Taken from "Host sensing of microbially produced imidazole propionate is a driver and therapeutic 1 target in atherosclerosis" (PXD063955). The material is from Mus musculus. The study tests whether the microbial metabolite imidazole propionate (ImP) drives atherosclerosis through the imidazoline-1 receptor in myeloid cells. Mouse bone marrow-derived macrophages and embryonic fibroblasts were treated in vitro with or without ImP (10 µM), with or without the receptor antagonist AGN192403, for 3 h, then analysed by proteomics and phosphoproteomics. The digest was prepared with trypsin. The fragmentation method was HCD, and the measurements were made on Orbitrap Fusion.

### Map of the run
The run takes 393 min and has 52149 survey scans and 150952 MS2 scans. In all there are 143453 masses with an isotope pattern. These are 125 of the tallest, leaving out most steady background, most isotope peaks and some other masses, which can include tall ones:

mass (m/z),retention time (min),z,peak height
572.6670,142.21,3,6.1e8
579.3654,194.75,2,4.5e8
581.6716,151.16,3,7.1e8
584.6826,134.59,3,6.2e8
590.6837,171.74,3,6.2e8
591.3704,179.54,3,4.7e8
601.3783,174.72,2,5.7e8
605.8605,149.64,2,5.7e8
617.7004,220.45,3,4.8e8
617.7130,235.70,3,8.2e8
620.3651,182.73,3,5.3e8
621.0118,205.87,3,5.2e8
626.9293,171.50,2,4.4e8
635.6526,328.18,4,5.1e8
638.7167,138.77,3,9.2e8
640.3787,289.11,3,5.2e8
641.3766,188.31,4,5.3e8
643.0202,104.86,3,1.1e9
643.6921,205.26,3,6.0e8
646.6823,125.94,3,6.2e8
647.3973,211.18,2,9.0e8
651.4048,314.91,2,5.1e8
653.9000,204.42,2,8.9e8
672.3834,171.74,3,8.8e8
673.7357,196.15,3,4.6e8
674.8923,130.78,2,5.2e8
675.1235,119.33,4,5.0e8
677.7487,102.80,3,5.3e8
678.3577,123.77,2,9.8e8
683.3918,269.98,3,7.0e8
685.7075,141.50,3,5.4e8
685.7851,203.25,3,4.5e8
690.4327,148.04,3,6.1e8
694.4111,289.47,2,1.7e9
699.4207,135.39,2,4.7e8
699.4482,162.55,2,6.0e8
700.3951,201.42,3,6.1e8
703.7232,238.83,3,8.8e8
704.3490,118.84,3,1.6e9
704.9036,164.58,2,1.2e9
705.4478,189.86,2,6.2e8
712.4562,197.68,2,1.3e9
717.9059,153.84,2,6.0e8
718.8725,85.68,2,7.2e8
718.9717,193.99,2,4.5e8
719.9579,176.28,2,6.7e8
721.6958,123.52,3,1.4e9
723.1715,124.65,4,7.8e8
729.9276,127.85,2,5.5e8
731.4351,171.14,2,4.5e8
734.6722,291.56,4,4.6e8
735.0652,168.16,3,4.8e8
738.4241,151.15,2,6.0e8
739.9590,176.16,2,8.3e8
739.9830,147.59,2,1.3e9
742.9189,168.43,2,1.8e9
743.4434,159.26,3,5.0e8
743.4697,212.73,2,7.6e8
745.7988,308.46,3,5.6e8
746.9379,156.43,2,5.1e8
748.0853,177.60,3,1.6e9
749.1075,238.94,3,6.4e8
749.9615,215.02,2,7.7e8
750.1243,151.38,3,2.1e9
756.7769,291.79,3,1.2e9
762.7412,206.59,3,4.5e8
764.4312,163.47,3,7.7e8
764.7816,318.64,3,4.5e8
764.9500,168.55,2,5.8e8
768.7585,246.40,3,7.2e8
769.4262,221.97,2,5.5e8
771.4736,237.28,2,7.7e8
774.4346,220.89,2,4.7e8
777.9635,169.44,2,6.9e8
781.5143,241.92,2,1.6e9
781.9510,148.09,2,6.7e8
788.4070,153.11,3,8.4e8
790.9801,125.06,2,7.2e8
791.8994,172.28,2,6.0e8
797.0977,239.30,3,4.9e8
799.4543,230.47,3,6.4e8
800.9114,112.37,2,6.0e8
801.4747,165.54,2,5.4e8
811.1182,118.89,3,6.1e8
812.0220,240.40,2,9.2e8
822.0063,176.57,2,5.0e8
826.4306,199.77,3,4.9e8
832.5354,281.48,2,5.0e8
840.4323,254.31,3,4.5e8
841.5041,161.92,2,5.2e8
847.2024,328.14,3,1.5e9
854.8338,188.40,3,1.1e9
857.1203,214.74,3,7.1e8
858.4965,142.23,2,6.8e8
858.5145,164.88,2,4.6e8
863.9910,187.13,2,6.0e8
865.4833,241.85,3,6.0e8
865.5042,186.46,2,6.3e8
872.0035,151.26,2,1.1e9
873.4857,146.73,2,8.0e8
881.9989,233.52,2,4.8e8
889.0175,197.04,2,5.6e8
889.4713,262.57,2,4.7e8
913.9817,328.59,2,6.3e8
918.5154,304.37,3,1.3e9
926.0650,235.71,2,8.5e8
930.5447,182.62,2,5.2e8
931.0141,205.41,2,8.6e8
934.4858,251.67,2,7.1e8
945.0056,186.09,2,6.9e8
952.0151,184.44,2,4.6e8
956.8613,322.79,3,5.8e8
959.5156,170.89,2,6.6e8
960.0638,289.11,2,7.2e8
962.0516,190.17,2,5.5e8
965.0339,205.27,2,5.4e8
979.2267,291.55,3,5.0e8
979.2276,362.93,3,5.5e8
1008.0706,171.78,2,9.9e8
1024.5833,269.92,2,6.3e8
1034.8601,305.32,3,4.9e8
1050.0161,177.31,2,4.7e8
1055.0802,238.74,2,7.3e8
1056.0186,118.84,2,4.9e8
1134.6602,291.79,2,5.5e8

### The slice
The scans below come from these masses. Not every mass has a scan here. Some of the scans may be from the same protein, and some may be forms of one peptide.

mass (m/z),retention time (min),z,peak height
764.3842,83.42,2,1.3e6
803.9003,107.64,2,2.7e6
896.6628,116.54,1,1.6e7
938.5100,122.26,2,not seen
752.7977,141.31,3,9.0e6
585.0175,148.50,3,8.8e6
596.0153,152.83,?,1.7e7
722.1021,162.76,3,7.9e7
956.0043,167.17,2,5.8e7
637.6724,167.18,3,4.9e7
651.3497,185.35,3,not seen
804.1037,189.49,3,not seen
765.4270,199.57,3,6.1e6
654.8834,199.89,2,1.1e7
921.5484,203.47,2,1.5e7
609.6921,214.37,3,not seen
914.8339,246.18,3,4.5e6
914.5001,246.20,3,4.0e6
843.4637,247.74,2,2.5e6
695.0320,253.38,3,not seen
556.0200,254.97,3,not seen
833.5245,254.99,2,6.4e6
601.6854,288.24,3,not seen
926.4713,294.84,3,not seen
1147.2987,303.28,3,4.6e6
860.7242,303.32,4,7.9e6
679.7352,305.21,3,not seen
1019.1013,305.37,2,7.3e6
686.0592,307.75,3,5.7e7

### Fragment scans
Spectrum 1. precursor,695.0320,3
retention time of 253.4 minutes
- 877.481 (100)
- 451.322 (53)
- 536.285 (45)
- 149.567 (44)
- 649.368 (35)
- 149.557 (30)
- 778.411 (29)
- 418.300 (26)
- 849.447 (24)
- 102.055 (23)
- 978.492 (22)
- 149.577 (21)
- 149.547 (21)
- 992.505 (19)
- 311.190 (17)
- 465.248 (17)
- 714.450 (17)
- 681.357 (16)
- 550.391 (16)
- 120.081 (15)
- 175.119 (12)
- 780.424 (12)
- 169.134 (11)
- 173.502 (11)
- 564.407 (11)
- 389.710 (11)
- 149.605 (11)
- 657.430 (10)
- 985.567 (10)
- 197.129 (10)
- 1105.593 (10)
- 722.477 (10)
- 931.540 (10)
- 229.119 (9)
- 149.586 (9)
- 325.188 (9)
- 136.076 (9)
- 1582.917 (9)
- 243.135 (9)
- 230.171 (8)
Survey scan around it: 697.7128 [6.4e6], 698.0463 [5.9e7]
Interpretation: (tmtpro)-C(cam)AIEAELDPVEYTLR
Match probability: 0.99
Source protein: Ribonuclease P protein subunit p20 (Pop7, Q9DCH2)
Marked peaks: 102.055 Imm-E; 136.076 Imm-Y; 169.134 int. PV-CO; 175.119 y1; 197.129 int. PV; 229.119 int. LD; 243.135 int. IE; 465.248 b1; 536.285 b2; 649.368 b3; 681.357 y5; 778.411 b4; 780.424 y6; 849.447 b5; 877.481 y7; 978.492 b6; 992.505 y8; 1105.593 y9

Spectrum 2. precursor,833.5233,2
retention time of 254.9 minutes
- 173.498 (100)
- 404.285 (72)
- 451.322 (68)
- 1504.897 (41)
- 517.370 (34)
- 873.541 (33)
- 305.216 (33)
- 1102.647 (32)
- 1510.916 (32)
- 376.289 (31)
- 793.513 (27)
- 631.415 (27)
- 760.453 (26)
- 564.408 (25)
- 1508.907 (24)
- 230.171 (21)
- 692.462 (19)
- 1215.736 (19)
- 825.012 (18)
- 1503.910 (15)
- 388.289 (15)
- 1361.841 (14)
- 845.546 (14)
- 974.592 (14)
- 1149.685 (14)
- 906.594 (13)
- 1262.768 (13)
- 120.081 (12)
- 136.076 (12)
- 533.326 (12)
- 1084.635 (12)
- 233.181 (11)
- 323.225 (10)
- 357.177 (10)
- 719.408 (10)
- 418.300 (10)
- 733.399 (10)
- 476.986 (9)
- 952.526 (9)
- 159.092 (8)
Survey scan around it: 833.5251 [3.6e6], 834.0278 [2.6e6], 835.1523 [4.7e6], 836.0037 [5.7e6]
Interpretation: (tmtpro)-VLNELTQLK(tmtpro)
Match probability: 0.99
Source protein: Ankycorbin (Rai14, Q9EP71)
Marked peaks: 305.216 intact tag; 357.177 int. LNE; 376.289 a1; 404.285 b1; 451.322 y1; 517.370 b2; 564.408 y2; 631.415 b3; 692.462 y3; 760.453 b4; 793.513 y4; 825.012 p-NH3++; 845.546 a5; 873.541 b5; 906.594 y5; 974.592 b6; 1084.635 b7-H2O; 1102.647 b7; 1149.685 y7; 1215.736 b8; 1262.768 y8

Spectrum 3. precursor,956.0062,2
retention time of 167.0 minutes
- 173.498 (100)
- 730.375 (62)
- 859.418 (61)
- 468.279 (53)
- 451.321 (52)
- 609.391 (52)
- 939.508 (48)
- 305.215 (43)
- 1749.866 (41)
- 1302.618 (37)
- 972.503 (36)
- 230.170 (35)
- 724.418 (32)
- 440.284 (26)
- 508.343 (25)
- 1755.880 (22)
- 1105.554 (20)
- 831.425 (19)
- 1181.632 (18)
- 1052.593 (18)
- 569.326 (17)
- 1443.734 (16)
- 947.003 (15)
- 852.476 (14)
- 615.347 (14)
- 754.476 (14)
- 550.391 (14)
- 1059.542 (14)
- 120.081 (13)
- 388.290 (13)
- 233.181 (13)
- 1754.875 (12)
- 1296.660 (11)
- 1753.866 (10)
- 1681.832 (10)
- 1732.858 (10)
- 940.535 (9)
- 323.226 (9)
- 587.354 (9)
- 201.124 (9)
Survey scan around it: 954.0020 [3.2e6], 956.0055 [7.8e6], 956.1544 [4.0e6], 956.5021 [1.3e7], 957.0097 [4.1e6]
Interpretation: (tmtpro)-YFDEISQDTGK(tmtpro)
Match probability: 0.99
Source protein: Eukaryotic peptide chain release factor subunit 1 (Etf1, Q8BWY3)
Marked peaks: 120.081 Imm-F; 201.124 int. IS; 305.215 intact tag; 440.284 a1; 451.321 y1; 468.279 b1; 508.343 y2; 587.354 a2; 609.391 y3; 615.347 b2; 724.418 y4; 730.375 b3; 831.425 a4; 852.476 y5; 859.418 b4; 939.508 y6; 947.003 p-H2O++; 972.503 b5; 1052.593 y7; 1059.542 b6; 1181.632 y8; 1296.660 y9; 1302.618 b8; 1443.734 y10

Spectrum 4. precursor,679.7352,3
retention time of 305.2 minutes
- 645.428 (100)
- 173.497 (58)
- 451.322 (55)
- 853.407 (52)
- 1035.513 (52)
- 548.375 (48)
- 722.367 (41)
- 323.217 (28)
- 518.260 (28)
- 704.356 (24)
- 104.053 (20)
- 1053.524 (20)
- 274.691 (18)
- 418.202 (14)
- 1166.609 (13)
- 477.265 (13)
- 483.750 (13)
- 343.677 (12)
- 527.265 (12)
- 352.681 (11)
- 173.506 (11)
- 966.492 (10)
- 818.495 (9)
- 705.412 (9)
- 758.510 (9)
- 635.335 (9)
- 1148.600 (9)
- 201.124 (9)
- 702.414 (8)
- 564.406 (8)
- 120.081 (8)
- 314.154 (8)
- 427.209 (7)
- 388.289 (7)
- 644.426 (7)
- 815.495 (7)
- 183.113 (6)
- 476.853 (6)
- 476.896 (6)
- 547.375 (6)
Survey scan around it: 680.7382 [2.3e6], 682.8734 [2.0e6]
Interpretation: (tmtpro)-GN(deam)GTSMISLIIPPK(tmtpro)
Match probability: 0.98
Source protein: Eukaryotic peptide chain release factor subunit 1 (Etf1, Q8BWY3)
Marked peaks: 104.053 Imm-M; 183.113 int. IS-H2O; 201.124 int. IS; 274.691 y2++; 323.217 y3++; 451.322 y1; 477.265 b2; 548.375 y2; 635.335 b4; 645.428 y3; 704.356 b5-H2O; 722.367 b5; 758.510 y4; 853.407 b6; 966.492 b7; 1035.513 b8-H2O; 1053.524 b8; 1148.600 b9-H2O; 1166.609 b9

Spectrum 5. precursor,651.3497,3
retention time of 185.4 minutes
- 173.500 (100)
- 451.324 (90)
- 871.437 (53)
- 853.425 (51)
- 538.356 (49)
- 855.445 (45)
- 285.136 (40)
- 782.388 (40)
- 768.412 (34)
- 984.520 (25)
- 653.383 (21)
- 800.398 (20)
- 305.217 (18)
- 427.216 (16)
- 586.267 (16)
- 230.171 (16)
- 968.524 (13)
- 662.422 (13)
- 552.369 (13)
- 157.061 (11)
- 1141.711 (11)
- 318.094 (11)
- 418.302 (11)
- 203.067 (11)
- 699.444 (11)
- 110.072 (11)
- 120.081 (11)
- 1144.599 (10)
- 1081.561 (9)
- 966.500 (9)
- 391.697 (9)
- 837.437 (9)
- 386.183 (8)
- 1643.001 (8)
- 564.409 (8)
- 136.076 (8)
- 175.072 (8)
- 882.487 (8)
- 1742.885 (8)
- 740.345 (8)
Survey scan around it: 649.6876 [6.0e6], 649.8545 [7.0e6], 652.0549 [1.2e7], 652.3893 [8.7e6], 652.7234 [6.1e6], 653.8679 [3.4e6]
Interpretation: FHTEALTALLSDDSK(tmtpro)
Match probability: 0.99
Source protein: Eukaryotic peptide chain release factor subunit 1 (Etf1, Q8BWY3)
Marked peaks: 110.072 Imm-H; 120.081 Imm-F; 175.072 int. SD-CO; 203.067 int. SD; 285.136 b2; 305.217 intact tag; 318.094 int. SDD; 386.183 b3; 391.697 b7-H2O++; 427.216 b8-H2O++; 451.324 y1; 538.356 y2; 586.267 b5; 653.383 y3; 768.412 y4; 782.388 b7-H2O; 800.398 b7; 837.437 y5-H2O; 853.425 b8-H2O; 855.445 y5; 871.437 b8; 968.524 y6; 984.520 b9

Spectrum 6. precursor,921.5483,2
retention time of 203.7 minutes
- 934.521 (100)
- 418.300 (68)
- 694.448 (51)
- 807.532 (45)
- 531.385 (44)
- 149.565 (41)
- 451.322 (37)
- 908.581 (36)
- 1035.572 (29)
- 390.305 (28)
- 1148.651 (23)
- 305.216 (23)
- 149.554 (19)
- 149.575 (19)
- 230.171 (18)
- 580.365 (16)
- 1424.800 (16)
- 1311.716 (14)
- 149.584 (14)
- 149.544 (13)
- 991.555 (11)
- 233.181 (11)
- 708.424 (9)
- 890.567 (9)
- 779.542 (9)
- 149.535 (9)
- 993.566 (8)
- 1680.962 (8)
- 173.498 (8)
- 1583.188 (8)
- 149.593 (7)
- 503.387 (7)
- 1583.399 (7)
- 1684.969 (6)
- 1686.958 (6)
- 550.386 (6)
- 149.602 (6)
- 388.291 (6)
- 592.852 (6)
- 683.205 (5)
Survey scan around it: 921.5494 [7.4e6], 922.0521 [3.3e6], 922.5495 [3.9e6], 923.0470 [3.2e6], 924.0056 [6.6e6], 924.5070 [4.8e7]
Interpretation: (tmtpro)-ILYLTPEQEK(tmtpro)
Match probability: 0.99
Source protein: Eukaryotic peptide chain release factor subunit 1 (Etf1, Q8BWY3)
Marked peaks: 305.216 intact tag; 390.305 a1; 418.300 b1; 451.322 y1; 503.387 a2; 531.385 b2; 580.365 y2; 694.448 b3; 708.424 y3; 779.542 a4; 807.532 b4; 890.567 b5-H2O; 908.581 b5; 934.521 y5; 1035.572 y6; 1148.651 y7; 1311.716 y8; 1424.800 y9

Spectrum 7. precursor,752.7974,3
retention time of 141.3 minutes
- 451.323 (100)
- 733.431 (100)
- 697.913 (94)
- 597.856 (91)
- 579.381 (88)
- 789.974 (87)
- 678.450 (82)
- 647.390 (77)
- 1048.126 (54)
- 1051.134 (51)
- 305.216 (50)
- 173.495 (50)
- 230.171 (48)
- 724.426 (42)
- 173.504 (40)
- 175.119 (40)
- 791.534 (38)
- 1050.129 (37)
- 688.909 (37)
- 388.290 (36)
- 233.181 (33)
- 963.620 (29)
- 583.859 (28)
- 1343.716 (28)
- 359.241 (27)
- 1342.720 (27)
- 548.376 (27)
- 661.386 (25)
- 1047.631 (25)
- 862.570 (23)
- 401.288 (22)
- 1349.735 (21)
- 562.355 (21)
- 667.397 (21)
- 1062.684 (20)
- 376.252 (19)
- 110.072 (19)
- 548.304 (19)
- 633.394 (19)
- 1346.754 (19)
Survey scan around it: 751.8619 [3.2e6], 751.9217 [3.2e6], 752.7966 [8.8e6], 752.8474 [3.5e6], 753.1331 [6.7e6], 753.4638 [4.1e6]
Interpretation: (tmtpro)-AK(tmtpro)EQEVTALVQK(tmtpro)
Match probability: 0.99
Source protein: Ankycorbin (Rai14, Q9EP71)
Marked peaks: 305.216 intact tag; 376.252 b1; 451.323 y1; 562.355 y2-NH3; 579.381 y2; 597.856 b5++; 647.390 b6++; 678.450 y3; 688.909 b7-H2O++; 697.913 b7++; 724.426 b8-H2O++; 733.431 b8++; 789.974 b9++; 791.534 y4; 862.570 y5; 963.620 y6; 1062.684 y7

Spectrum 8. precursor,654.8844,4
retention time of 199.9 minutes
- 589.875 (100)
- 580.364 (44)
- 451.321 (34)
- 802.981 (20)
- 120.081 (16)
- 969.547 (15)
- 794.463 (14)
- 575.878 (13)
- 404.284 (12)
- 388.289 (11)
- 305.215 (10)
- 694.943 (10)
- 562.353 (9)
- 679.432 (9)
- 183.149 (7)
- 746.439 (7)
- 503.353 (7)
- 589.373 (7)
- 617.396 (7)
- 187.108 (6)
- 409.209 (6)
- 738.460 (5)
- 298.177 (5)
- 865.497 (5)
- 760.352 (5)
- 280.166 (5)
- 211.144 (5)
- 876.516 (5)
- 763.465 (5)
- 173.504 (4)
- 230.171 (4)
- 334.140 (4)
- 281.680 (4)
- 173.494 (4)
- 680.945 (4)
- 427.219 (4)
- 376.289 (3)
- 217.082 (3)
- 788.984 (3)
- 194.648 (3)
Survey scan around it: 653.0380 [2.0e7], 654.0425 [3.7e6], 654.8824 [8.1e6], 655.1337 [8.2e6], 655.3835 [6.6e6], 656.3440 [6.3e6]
Interpretation: (tmtpro)-QLAEEK(tmtpro)AAVSDAM(ox)VPK(tmtpro) isolated at M+1
Match probability: 0.60
Source protein: Ankycorbin (Rai14, Q9EP71), if the peptide is right
Marked peaks: 305.215 intact tag; 451.321 y1; 617.396 b3; 746.439 b4

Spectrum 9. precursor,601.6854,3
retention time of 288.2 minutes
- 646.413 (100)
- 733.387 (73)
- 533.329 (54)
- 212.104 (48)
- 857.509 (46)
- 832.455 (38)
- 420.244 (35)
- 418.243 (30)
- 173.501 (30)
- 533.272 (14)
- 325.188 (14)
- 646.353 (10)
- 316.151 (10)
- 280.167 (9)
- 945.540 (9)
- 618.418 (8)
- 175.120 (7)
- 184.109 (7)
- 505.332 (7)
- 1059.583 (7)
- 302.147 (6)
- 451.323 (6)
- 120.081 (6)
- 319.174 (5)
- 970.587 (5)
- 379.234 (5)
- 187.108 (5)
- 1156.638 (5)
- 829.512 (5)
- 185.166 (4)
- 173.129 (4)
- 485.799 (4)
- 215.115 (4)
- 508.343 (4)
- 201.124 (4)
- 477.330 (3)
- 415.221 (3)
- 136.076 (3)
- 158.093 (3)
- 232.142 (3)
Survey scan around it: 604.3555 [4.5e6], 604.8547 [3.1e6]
Interpretation: (tmtpro)-DILPNLVSLDVSGR isolated at M+1
Match probability: 0.90
Source protein: Protein zyg-11 homolog B (Zyg11b, Q3UFS0)
Marked peaks: 158.093 y1-NH3; 173.129 int. SL-CO; 175.120 y1; 184.109 int. PN-CO; 187.108 int. VS; 201.124 int. SL; 212.104 int. PN; 215.115 y2-NH3; 232.142 y2; 302.147 y3-NH3; 316.151 int. SLD; 319.174 y3; 325.188 int. LPN; 415.221 int. VSLD; 418.243 y4; 420.244 b1; 505.332 a2; 533.272 y5; 533.329 b2; 618.418 a3; 646.353 y6; 646.413 b3; 733.387 y7; 829.512 a5; 832.455 y8; 857.509 b5; 945.540 y9; 970.587 b6; 1059.583 y10; 1156.638 y11

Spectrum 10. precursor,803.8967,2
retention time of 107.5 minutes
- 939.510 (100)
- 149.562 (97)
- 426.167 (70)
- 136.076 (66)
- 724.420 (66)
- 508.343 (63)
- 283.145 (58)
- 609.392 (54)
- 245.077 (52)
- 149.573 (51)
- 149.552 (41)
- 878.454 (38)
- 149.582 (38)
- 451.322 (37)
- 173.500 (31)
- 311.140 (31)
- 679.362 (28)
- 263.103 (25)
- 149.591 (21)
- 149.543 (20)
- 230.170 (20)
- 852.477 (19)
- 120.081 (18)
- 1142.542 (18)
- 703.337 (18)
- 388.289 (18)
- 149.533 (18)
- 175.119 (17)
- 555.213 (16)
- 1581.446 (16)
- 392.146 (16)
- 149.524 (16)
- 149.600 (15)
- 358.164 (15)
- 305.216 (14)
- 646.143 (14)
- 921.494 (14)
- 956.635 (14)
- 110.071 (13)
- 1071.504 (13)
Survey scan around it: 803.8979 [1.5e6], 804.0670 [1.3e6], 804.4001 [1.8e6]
Against scan 3, this peptide measures about 304.22 Da lighter. The peaks in common include scan 3's y1, y2, y3, y4, y5 and y6. Shifted by that mass: that scan's b4 to 555.213.
Interpretation: YFDEISQDTGK(tmtpro)
Match probability: 0.99
Source protein: Eukaryotic peptide chain release factor subunit 1 (Etf1, Q8BWY3)
Marked peaks: 120.081 Imm-F; 136.076 Imm-Y; 245.077 int. DE; 263.103 int. FD; 283.145 a2; 305.216 intact tag; 311.140 b2; 358.164 int. DEI; 392.146 int. FDE; 426.167 b3; 451.322 y1; 508.343 y2; 555.213 b4; 609.392 y3; 724.420 y4; 852.477 y5; 921.494 y6-H2O; 939.510 y6

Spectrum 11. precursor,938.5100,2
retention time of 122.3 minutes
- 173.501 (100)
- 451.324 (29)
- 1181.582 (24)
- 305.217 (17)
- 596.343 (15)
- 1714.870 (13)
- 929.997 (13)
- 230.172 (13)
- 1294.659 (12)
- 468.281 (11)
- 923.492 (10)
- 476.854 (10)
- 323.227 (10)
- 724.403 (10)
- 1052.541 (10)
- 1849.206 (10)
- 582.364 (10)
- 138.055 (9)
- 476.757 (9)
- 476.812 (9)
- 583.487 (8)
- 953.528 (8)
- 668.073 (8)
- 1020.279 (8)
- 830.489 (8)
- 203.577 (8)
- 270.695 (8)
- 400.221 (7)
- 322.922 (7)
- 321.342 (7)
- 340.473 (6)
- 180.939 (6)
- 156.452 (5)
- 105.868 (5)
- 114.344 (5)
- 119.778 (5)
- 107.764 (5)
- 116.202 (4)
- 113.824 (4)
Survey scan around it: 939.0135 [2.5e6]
Interpretation: (tmtpro)-YQQAQEEIMK(tmtpro)
Match probability: 0.99
Source protein: Ankycorbin (Rai14, Q9EP71)
Marked peaks: 305.217 intact tag; 451.324 y1; 468.281 b1; 582.364 y2; 596.343 b2; 724.403 b3; 923.492 b5; 929.997 p-NH3++; 953.528 y5; 1052.541 b6; 1181.582 b7; 1294.659 b8

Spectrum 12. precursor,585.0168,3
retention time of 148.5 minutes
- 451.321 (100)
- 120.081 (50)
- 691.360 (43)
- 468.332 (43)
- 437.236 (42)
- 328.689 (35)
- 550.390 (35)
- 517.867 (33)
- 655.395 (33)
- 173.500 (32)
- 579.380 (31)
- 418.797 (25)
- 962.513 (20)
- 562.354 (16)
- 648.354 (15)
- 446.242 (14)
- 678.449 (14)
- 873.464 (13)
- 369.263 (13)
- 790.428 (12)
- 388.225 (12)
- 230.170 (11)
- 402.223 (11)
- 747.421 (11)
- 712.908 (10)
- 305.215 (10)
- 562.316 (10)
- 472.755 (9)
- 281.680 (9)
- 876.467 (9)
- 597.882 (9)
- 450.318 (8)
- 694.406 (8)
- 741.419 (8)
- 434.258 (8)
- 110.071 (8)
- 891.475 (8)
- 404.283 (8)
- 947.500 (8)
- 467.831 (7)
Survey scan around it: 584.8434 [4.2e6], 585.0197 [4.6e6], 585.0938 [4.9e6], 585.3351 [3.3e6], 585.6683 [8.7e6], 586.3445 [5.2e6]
Relative to scan 7, this peptide measures about 503.34 Da lighter. Shared peaks include that scan's y1, y2 and y3.
Interpretation: (tmtpro)-EQEVTALVQK(tmtpro)
Match probability: 0.99
Source protein: Ankycorbin (Rai14, Q9EP71)
Marked peaks: 281.680 y2-NH3++; 305.215 intact tag; 434.258 b1; 451.321 y1; 562.316 b2; 562.354 y2-NH3; 579.380 y2; 678.449 y3; 691.360 b3; 790.428 b4; 873.464 b5-H2O; 891.475 b5; 962.513 b6
Looks chimeric with: (tmtpro)-VEDVEALDQK(tmtpro) [z=3] - 648.354 b3; 694.406 y3; 747.421 b4; 876.467 b5; 947.500 b6

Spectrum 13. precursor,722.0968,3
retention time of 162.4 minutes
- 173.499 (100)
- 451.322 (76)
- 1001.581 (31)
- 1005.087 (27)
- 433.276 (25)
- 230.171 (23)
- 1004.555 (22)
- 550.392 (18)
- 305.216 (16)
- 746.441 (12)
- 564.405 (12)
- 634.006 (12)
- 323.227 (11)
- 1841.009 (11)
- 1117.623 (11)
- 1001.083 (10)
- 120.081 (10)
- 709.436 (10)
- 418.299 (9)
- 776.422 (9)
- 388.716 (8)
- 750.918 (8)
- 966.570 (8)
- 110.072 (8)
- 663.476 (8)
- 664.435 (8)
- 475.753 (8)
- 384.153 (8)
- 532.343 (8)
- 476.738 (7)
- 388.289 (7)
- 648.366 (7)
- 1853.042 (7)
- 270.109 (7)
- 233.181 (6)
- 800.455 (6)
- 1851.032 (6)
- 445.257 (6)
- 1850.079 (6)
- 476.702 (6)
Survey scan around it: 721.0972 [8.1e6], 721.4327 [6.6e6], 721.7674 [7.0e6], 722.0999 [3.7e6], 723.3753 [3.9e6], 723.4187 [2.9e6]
Interpretation: (tmtpro)-QSQQLDLLQQQVK(tmtpro)
Match probability: 0.90
Source protein: Ankycorbin (Rai14, Q9EP71)
Marked peaks: 305.216 intact tag; 433.276 b1; 451.322 y1; 550.392 y2; 648.366 b3; 776.422 b4; 1117.623 b7

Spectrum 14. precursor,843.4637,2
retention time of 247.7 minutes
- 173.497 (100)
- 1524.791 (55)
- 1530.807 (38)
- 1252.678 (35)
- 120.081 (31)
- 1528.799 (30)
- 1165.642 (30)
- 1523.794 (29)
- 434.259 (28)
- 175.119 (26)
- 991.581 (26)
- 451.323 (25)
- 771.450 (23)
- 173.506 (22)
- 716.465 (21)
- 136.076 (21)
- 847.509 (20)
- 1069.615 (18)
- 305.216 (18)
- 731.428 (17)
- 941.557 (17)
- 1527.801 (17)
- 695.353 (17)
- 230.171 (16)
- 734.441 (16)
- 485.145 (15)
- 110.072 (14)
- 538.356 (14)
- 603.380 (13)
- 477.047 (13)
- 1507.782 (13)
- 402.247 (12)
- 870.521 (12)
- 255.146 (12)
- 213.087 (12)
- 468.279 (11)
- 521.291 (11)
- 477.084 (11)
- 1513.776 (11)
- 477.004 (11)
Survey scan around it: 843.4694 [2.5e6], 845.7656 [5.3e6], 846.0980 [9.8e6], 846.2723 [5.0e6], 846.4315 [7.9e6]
Interpretation: (tmtpro)-ESPLLFPYYPR
Match probability: 0.99
Source protein: Anaphase-promoting complex subunit 4 (Anapc4, Q91W96)
Marked peaks: 120.081 Imm-F; 136.076 Imm-Y; 175.119 y1; 255.146 y2-NH3; 305.216 intact tag; 434.259 b1; 521.291 b2; 695.353 y5; 731.428 b4; 991.581 b6; 1165.642 y9; 1252.678 y10

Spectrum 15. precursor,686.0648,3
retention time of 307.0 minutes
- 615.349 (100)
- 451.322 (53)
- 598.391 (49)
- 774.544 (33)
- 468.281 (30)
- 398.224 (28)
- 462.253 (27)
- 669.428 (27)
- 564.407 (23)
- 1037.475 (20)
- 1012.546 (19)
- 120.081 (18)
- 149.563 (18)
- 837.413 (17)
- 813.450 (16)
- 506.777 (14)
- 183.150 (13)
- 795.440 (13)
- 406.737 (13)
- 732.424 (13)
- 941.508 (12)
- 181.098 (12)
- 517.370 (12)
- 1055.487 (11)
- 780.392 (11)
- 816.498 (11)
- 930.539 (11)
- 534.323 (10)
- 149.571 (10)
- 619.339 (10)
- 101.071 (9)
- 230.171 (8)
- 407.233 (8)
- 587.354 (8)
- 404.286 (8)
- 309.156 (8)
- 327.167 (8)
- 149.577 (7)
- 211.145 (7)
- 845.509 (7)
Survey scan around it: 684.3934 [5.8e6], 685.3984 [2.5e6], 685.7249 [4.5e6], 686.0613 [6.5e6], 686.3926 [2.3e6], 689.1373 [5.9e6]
Interpretation: (tmtpro)-ANELLQVIDSSMK(tmtpro)
Match probability: 0.65
Source protein: Anaphase-promoting complex subunit 4 (Anapc4, Q91W96), if the peptide is right
Marked peaks: 101.071 Imm-Q; 451.322 y1; 619.339 b3; 732.424 b4; 845.509 b5

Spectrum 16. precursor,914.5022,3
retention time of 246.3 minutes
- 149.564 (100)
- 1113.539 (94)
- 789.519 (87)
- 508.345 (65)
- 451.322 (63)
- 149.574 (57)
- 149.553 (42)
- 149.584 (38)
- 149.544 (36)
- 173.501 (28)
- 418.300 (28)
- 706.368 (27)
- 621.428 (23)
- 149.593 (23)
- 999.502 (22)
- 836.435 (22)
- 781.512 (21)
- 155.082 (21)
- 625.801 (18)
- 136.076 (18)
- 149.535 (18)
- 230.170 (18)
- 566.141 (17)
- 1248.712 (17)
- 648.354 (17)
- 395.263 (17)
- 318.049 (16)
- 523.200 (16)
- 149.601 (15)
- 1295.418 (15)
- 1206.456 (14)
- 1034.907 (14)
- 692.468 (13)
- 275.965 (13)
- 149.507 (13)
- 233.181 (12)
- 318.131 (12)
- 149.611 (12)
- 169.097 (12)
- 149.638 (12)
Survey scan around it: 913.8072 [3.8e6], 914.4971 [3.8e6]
Interpretation: (tmtpro)-LDDTSYNPGLLTTQEPAIGK(tmtpro)
Match probability: 0.99
Source protein: Junctional cadherin 5-associated protein (Jcad, Q5DTX6)
Marked peaks: 136.076 Imm-Y; 155.082 int. PG; 169.097 int. PA; 395.263 y5++; 418.300 b1; 451.322 y1; 508.345 y2; 621.428 y3; 648.354 b3; 692.468 y4; 789.519 y5; 836.435 b5; 999.502 b6; 1113.539 b7; 1248.712 y9

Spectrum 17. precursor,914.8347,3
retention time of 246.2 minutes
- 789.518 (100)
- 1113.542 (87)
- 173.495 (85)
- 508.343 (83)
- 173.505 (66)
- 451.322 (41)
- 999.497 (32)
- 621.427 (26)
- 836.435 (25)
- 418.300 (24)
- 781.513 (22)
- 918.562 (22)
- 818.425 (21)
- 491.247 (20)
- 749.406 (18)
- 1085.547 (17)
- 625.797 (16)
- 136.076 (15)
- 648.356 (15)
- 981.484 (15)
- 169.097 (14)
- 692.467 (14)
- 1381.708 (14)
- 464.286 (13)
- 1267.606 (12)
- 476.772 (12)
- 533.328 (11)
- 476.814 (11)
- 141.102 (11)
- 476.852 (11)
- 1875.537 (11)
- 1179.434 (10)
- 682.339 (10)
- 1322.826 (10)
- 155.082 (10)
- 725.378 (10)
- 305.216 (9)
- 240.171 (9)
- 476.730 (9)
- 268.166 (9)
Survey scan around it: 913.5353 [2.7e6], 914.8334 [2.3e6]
Interpretation: (tmtpro)-LDDTSYNPGLLTTQEPAIGK(tmtpro) isolated at M+1
Match probability: 0.98
Source protein: Junctional cadherin 5-associated protein (Jcad, Q5DTX6)
Marked peaks: 136.076 Imm-Y; 141.102 int. PA-CO; 155.082 int. PG; 169.097 int. PA; 268.166 int. PGL; 305.216 intact tag; 418.300 b1; 451.322 y1; 508.343 y2; 533.328 b2; 621.427 y3; 648.356 b3; 692.467 y4; 749.406 b4; 789.518 y5; 818.425 b5-H2O; 836.435 b5; 918.562 y6; 981.484 b6-H2O; 999.497 b6; 1085.547 a7; 1113.542 b7; 1267.606 b9

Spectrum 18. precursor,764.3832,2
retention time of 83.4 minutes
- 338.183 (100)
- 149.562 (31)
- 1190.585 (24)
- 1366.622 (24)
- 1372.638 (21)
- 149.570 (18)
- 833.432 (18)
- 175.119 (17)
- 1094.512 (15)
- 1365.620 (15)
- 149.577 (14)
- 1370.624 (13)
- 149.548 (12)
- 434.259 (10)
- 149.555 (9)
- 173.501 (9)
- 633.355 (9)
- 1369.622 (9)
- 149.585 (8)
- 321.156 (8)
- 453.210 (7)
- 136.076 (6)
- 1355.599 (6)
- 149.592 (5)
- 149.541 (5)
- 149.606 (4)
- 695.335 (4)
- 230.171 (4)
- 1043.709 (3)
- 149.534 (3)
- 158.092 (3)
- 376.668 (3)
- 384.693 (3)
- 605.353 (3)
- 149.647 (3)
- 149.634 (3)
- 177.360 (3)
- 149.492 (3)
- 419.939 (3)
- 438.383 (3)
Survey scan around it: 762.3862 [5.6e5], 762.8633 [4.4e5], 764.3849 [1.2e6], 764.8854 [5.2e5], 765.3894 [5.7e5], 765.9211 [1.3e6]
Interpretation: (tmtpro)-EAQAELEDYR
Match probability: 0.99
Source protein: Ankycorbin (Rai14, Q9EP71)
Marked peaks: 136.076 Imm-Y; 158.092 y1-NH3; 175.119 y1; 321.156 y2-NH3; 338.183 y2; 434.259 b1; 453.210 y3; 605.353 a3; 633.355 b3; 695.335 y5; 833.432 b5; 1094.512 y9; 1190.585 b8

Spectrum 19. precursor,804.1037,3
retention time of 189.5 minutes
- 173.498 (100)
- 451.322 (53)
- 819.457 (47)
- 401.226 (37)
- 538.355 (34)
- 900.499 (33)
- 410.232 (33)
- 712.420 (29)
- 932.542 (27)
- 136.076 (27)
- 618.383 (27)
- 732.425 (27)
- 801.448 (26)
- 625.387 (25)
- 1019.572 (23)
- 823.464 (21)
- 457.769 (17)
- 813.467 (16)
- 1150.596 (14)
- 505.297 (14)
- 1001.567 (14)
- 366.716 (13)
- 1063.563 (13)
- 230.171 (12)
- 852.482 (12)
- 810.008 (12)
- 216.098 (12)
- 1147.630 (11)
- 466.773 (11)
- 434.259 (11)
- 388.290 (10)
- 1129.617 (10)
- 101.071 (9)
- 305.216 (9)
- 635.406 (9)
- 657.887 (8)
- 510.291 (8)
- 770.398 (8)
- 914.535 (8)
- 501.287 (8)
Interpretation: (tmtpro)-EALNSLSQLSYSTSSSK(tmtpro)
Match probability: 0.99
Source protein: Ankycorbin (Rai14, Q9EP71)
Marked peaks: 101.071 Imm-Q; 136.076 Imm-Y; 216.098 int. SQ; 305.216 intact tag; 434.259 b1; 451.322 y1; 505.297 b2; 538.355 y2; 618.383 b3; 625.387 y3; 712.420 y4; 732.425 b4; 801.448 b5-H2O; 813.467 y5; 819.457 b5; 900.499 y6; 914.535 b6-H2O; 932.542 b6; 1001.567 b7-H2O; 1019.572 b7; 1063.563 y7; 1129.617 b8-H2O; 1147.630 b8; 1150.596 y8

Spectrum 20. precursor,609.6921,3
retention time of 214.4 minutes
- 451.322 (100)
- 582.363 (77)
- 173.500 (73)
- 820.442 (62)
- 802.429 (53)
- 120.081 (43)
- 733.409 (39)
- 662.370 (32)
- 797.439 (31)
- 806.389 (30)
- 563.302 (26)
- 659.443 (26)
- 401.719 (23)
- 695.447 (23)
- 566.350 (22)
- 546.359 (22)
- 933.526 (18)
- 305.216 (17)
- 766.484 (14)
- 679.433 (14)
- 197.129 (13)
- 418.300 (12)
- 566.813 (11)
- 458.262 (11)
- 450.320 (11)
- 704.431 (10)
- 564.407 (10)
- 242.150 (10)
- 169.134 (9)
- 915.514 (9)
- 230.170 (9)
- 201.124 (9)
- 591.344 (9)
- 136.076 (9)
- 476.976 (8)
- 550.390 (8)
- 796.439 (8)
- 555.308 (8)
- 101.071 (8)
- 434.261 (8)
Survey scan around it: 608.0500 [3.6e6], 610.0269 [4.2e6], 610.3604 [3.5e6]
Interpretation: (tmtpro)-EEVASLQAIMK(tmtpro)
Match probability: 0.99
Source protein: Rab GTPase-binding effector protein 1 (Rabep1, O35551)
Marked peaks: 101.071 Imm-Q; 201.124 int. SL; 242.150 int. LQ; 305.216 intact tag; 434.261 b1; 451.322 y1; 563.302 b2; 582.363 y2; 662.370 b3; 695.447 y3; 733.409 b4; 766.484 y4; 802.429 b5-H2O; 820.442 b5; 915.514 b6-H2O; 933.526 b6

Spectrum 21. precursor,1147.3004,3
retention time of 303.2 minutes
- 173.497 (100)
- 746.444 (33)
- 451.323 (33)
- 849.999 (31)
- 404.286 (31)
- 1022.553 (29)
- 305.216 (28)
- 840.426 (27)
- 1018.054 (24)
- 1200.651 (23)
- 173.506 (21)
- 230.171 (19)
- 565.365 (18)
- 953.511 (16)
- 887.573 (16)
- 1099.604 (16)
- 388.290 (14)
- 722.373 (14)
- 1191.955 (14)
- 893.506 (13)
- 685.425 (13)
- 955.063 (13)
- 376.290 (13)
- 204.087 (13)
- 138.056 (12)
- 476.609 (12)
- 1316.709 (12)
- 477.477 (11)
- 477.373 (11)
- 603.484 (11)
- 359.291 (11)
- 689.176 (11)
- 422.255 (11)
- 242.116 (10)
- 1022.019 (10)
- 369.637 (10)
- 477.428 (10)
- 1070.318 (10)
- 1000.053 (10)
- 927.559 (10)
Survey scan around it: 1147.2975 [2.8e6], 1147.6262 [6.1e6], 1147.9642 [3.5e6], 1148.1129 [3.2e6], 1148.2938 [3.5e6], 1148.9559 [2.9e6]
Interpretation: (tmtpro)-VNIDFEPFK(tmtpro)PINTSLYLC(cam)DNK(tmtpro)
Match probability: 0.99
Source protein: Eukaryotic peptide chain release factor subunit 1 (Etf1, Q8BWY3)
Marked peaks: 305.216 intact tag; 376.290 a1; 404.286 b1; 451.323 y1; 565.365 y2; 746.444 b4; 840.426 y4; 849.999 b9++; 887.573 int. PFK(tmtpro)PI; 893.506 b5; 953.511 y5; 955.063 b11++; 1022.553 b6; 1316.709 y8

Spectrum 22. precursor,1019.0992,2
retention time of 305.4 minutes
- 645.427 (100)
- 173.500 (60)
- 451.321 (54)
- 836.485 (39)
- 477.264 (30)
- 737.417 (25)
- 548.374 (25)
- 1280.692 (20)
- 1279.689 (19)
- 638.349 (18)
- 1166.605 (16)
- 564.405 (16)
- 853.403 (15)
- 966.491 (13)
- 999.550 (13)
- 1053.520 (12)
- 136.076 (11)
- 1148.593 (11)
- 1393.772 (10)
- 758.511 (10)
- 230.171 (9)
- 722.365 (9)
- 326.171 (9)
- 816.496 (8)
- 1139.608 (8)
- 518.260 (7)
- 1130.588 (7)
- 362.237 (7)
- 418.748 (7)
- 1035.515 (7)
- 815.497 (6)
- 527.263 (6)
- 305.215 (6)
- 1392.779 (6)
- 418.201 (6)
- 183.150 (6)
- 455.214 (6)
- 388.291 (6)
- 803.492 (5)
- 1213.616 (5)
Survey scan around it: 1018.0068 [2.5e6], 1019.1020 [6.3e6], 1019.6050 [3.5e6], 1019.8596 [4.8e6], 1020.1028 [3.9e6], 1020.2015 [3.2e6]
Same neutral mass as scan 4, at another charge and at about the same time. Shared peaks include scan 4's b6, b7, b8, b9, y1, y2, y3 and y4.
Interpretation: (tmtpro)-GN(deam)GTSMISLIIPPK(tmtpro)
Match probability: 0.99
Source protein: Eukaryotic peptide chain release factor subunit 1 (Etf1, Q8BWY3)
Marked peaks: 305.215 intact tag; 362.237 b1; 451.321 y1; 477.264 b2; 548.374 y2; 645.427 y3; 722.365 b5; 758.511 y4; 853.403 b6; 966.491 b7; 1035.515 b8-H2O; 1053.520 b8; 1148.593 b9-H2O; 1166.605 b9; 1279.689 b10; 1280.692 b10 13C; 1392.779 b11; 1393.772 b11 13C

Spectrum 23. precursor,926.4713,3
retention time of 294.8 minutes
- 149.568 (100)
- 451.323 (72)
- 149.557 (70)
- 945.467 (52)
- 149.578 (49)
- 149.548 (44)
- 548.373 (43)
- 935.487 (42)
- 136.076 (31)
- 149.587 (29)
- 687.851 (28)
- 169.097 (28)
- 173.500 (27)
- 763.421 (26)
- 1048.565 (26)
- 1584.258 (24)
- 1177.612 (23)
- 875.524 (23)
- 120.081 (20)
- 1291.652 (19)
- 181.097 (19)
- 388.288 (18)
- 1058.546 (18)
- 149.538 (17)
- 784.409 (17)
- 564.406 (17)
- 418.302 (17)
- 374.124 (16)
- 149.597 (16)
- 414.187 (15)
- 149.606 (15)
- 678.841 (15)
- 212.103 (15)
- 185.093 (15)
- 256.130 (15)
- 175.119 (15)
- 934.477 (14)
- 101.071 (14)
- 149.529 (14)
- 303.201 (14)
Interpretation: (tmtpro)-LEC(cam)LDLENTVEVLPSESLQER
Match probability: 0.90
Source protein: Junctional cadherin 5-associated protein (Jcad, Q5DTX6)
Marked peaks: 101.071 Imm-Q; 175.119 y1; 418.302 b1; 935.487 b5; 945.467 y8; 1048.565 b6; 1058.546 y9; 1177.612 b7; 1291.652 b8

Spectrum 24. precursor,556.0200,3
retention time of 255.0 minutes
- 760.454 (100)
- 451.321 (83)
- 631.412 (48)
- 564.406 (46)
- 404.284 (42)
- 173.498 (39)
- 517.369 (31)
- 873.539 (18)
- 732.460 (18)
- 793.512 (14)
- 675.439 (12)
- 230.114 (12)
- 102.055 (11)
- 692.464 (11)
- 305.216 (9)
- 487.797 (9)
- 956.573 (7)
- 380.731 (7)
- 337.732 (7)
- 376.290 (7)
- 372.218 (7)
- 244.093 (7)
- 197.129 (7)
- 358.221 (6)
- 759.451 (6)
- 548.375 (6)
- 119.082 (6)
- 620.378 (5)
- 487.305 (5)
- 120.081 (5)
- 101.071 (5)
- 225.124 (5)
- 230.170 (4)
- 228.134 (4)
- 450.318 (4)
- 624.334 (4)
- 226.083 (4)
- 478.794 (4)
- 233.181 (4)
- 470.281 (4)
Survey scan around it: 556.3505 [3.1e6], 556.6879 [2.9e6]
Same neutral mass as scan 2, in a different charge state and at about the same time. Recurring here: that scan's b2, b3, b4, b5, y1, y2, y3 and y4.
Interpretation: (tmtpro)-VLNELTQLK(tmtpro)
Match probability: 0.99
Source protein: Ankycorbin (Rai14, Q9EP71)
Marked peaks: 101.071 Imm-Q; 102.055 Imm-E; 226.083 int. NE-H2O; 228.134 int. LN; 230.114 int. TQ; 244.093 int. NE; 305.216 intact tag; 376.290 a1; 404.284 b1; 451.321 y1; 517.369 b2; 564.406 y2; 631.412 b3; 675.439 y3-NH3; 692.464 y3; 732.460 a4; 760.454 b4; 793.512 y4; 873.539 b5; 956.573 b6-H2O

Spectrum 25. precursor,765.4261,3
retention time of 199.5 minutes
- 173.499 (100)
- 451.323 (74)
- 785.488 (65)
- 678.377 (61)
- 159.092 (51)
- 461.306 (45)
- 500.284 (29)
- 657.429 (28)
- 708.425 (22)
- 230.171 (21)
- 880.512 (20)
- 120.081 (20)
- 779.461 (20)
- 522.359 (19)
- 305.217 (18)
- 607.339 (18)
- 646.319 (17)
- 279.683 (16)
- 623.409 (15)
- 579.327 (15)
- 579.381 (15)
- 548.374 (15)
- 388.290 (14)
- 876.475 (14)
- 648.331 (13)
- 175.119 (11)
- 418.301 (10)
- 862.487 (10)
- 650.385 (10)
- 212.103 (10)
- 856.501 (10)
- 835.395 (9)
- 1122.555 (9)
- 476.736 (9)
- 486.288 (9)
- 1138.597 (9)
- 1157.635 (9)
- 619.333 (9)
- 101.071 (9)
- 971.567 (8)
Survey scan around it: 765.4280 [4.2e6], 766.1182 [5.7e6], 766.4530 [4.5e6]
Interpretation: (tmtpro)-GVPVQWADGSLTAEQK(tmtpro)
Match probability: 0.99
Source protein: Junctional cadherin 5-associated protein (Jcad, Q5DTX6)
Marked peaks: 101.071 Imm-Q; 159.092 Imm-W; 305.217 intact tag; 451.323 y1; 461.306 b2; 579.381 y2; 657.429 b4; 708.425 y3; 779.461 y4; 785.488 b5; 880.512 y5; 971.567 b6; 1157.635 b8
Looks chimeric with: (tmtpro)-STGGAPTFNVTVTMTAK(tmtpro) [z=3] - 522.359 y2; 607.339 b4; 623.409 y3; 678.377 b5; 876.475 b7

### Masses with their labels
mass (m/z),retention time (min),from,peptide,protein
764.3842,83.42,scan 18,(tmtpro)-EAQAELEDYR,Rai14
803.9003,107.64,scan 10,YFDEISQDTGK(tmtpro),Etf1
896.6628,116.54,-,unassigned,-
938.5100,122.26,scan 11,(tmtpro)-YQQAQEEIMK(tmtpro),Rai14
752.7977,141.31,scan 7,(tmtpro)-AK(tmtpro)EQEVTALVQK(tmtpro),Rai14
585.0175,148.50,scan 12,(tmtpro)-EQEVTALVQK(tmtpro),Rai14
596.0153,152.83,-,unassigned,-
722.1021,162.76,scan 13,(tmtpro)-QSQQLDLLQQQVK(tmtpro),Rai14
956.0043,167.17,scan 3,(tmtpro)-YFDEISQDTGK(tmtpro),Etf1
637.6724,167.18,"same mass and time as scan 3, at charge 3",(tmtpro)-YFDEISQDTGK(tmtpro),Etf1
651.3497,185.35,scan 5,FHTEALTALLSDDSK(tmtpro),Etf1
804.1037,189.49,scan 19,(tmtpro)-EALNSLSQLSYSTSSSK(tmtpro),Rai14
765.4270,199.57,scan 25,(tmtpro)-GVPVQWADGSLTAEQK(tmtpro),Jcad
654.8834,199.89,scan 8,(tmtpro)-QLAEEK(tmtpro)AAVSDAM(ox)VPK(tmtpro) isolated at M+1 (uncertain),"Rai14, if the peptide is right"
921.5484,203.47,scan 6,(tmtpro)-ILYLTPEQEK(tmtpro),Etf1
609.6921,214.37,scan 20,(tmtpro)-EEVASLQAIMK(tmtpro),Rabep1
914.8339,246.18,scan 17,(tmtpro)-LDDTSYNPGLLTTQEPAIGK(tmtpro) isolated at M+1,Jcad
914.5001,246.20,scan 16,(tmtpro)-LDDTSYNPGLLTTQEPAIGK(tmtpro),Jcad
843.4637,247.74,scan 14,(tmtpro)-ESPLLFPYYPR,Anapc4
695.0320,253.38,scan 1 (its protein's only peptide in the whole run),(tmtpro)-C(cam)AIEAELDPVEYTLR,Pop7 (rests on one peptide)
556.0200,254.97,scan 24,(tmtpro)-VLNELTQLK(tmtpro),Rai14
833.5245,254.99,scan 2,(tmtpro)-VLNELTQLK(tmtpro),Rai14
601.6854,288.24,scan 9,(tmtpro)-DILPNLVSLDVSGR isolated at M+1,Zyg11b
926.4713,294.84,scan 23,(tmtpro)-LEC(cam)LDLENTVEVLPSESLQER,Jcad
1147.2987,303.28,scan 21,(tmtpro)-VNIDFEPFK(tmtpro)PINTSLYLC(cam)DNK(tmtpro),Etf1
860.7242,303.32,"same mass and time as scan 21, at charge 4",(tmtpro)-VNIDFEPFK(tmtpro)PINTSLYLC(cam)DNK(tmtpro),Etf1
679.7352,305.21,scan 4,(tmtpro)-GN(deam)GTSMISLIIPPK(tmtpro),Etf1
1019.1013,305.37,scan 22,(tmtpro)-GN(deam)GTSMISLIIPPK(tmtpro),Etf1
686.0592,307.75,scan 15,(tmtpro)-ANELLQVIDSSMK(tmtpro) (uncertain),"Anapc4, if the peptide is right"

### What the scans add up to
- Scans 2, 7, 11, 12, 13, 18, 19 and 24: 7 peptides of Ankycorbin (Rai14, Q9EP71). These scans cover residues 601-610, 654-663, 708-716, 843-854, 895-911 and 913-925 of its 979 residues. Scan 8 may belong here too.
- Scans 3, 4, 5, 6, 10, 21 and 22: 5 peptides of Eukaryotic peptide chain release factor subunit 1 (Etf1, Q8BWY3). These scans cover residues 29-42, 110-145, 290-300 and 343-352 of its 437 residues.
- Scans 16, 17, 23 and 25: 3 peptides of Junctional cadherin 5-associated protein (Jcad, Q5DTX6). These scans cover residues 451-470, 925-940 and 1047-1067 of its 1320 residues.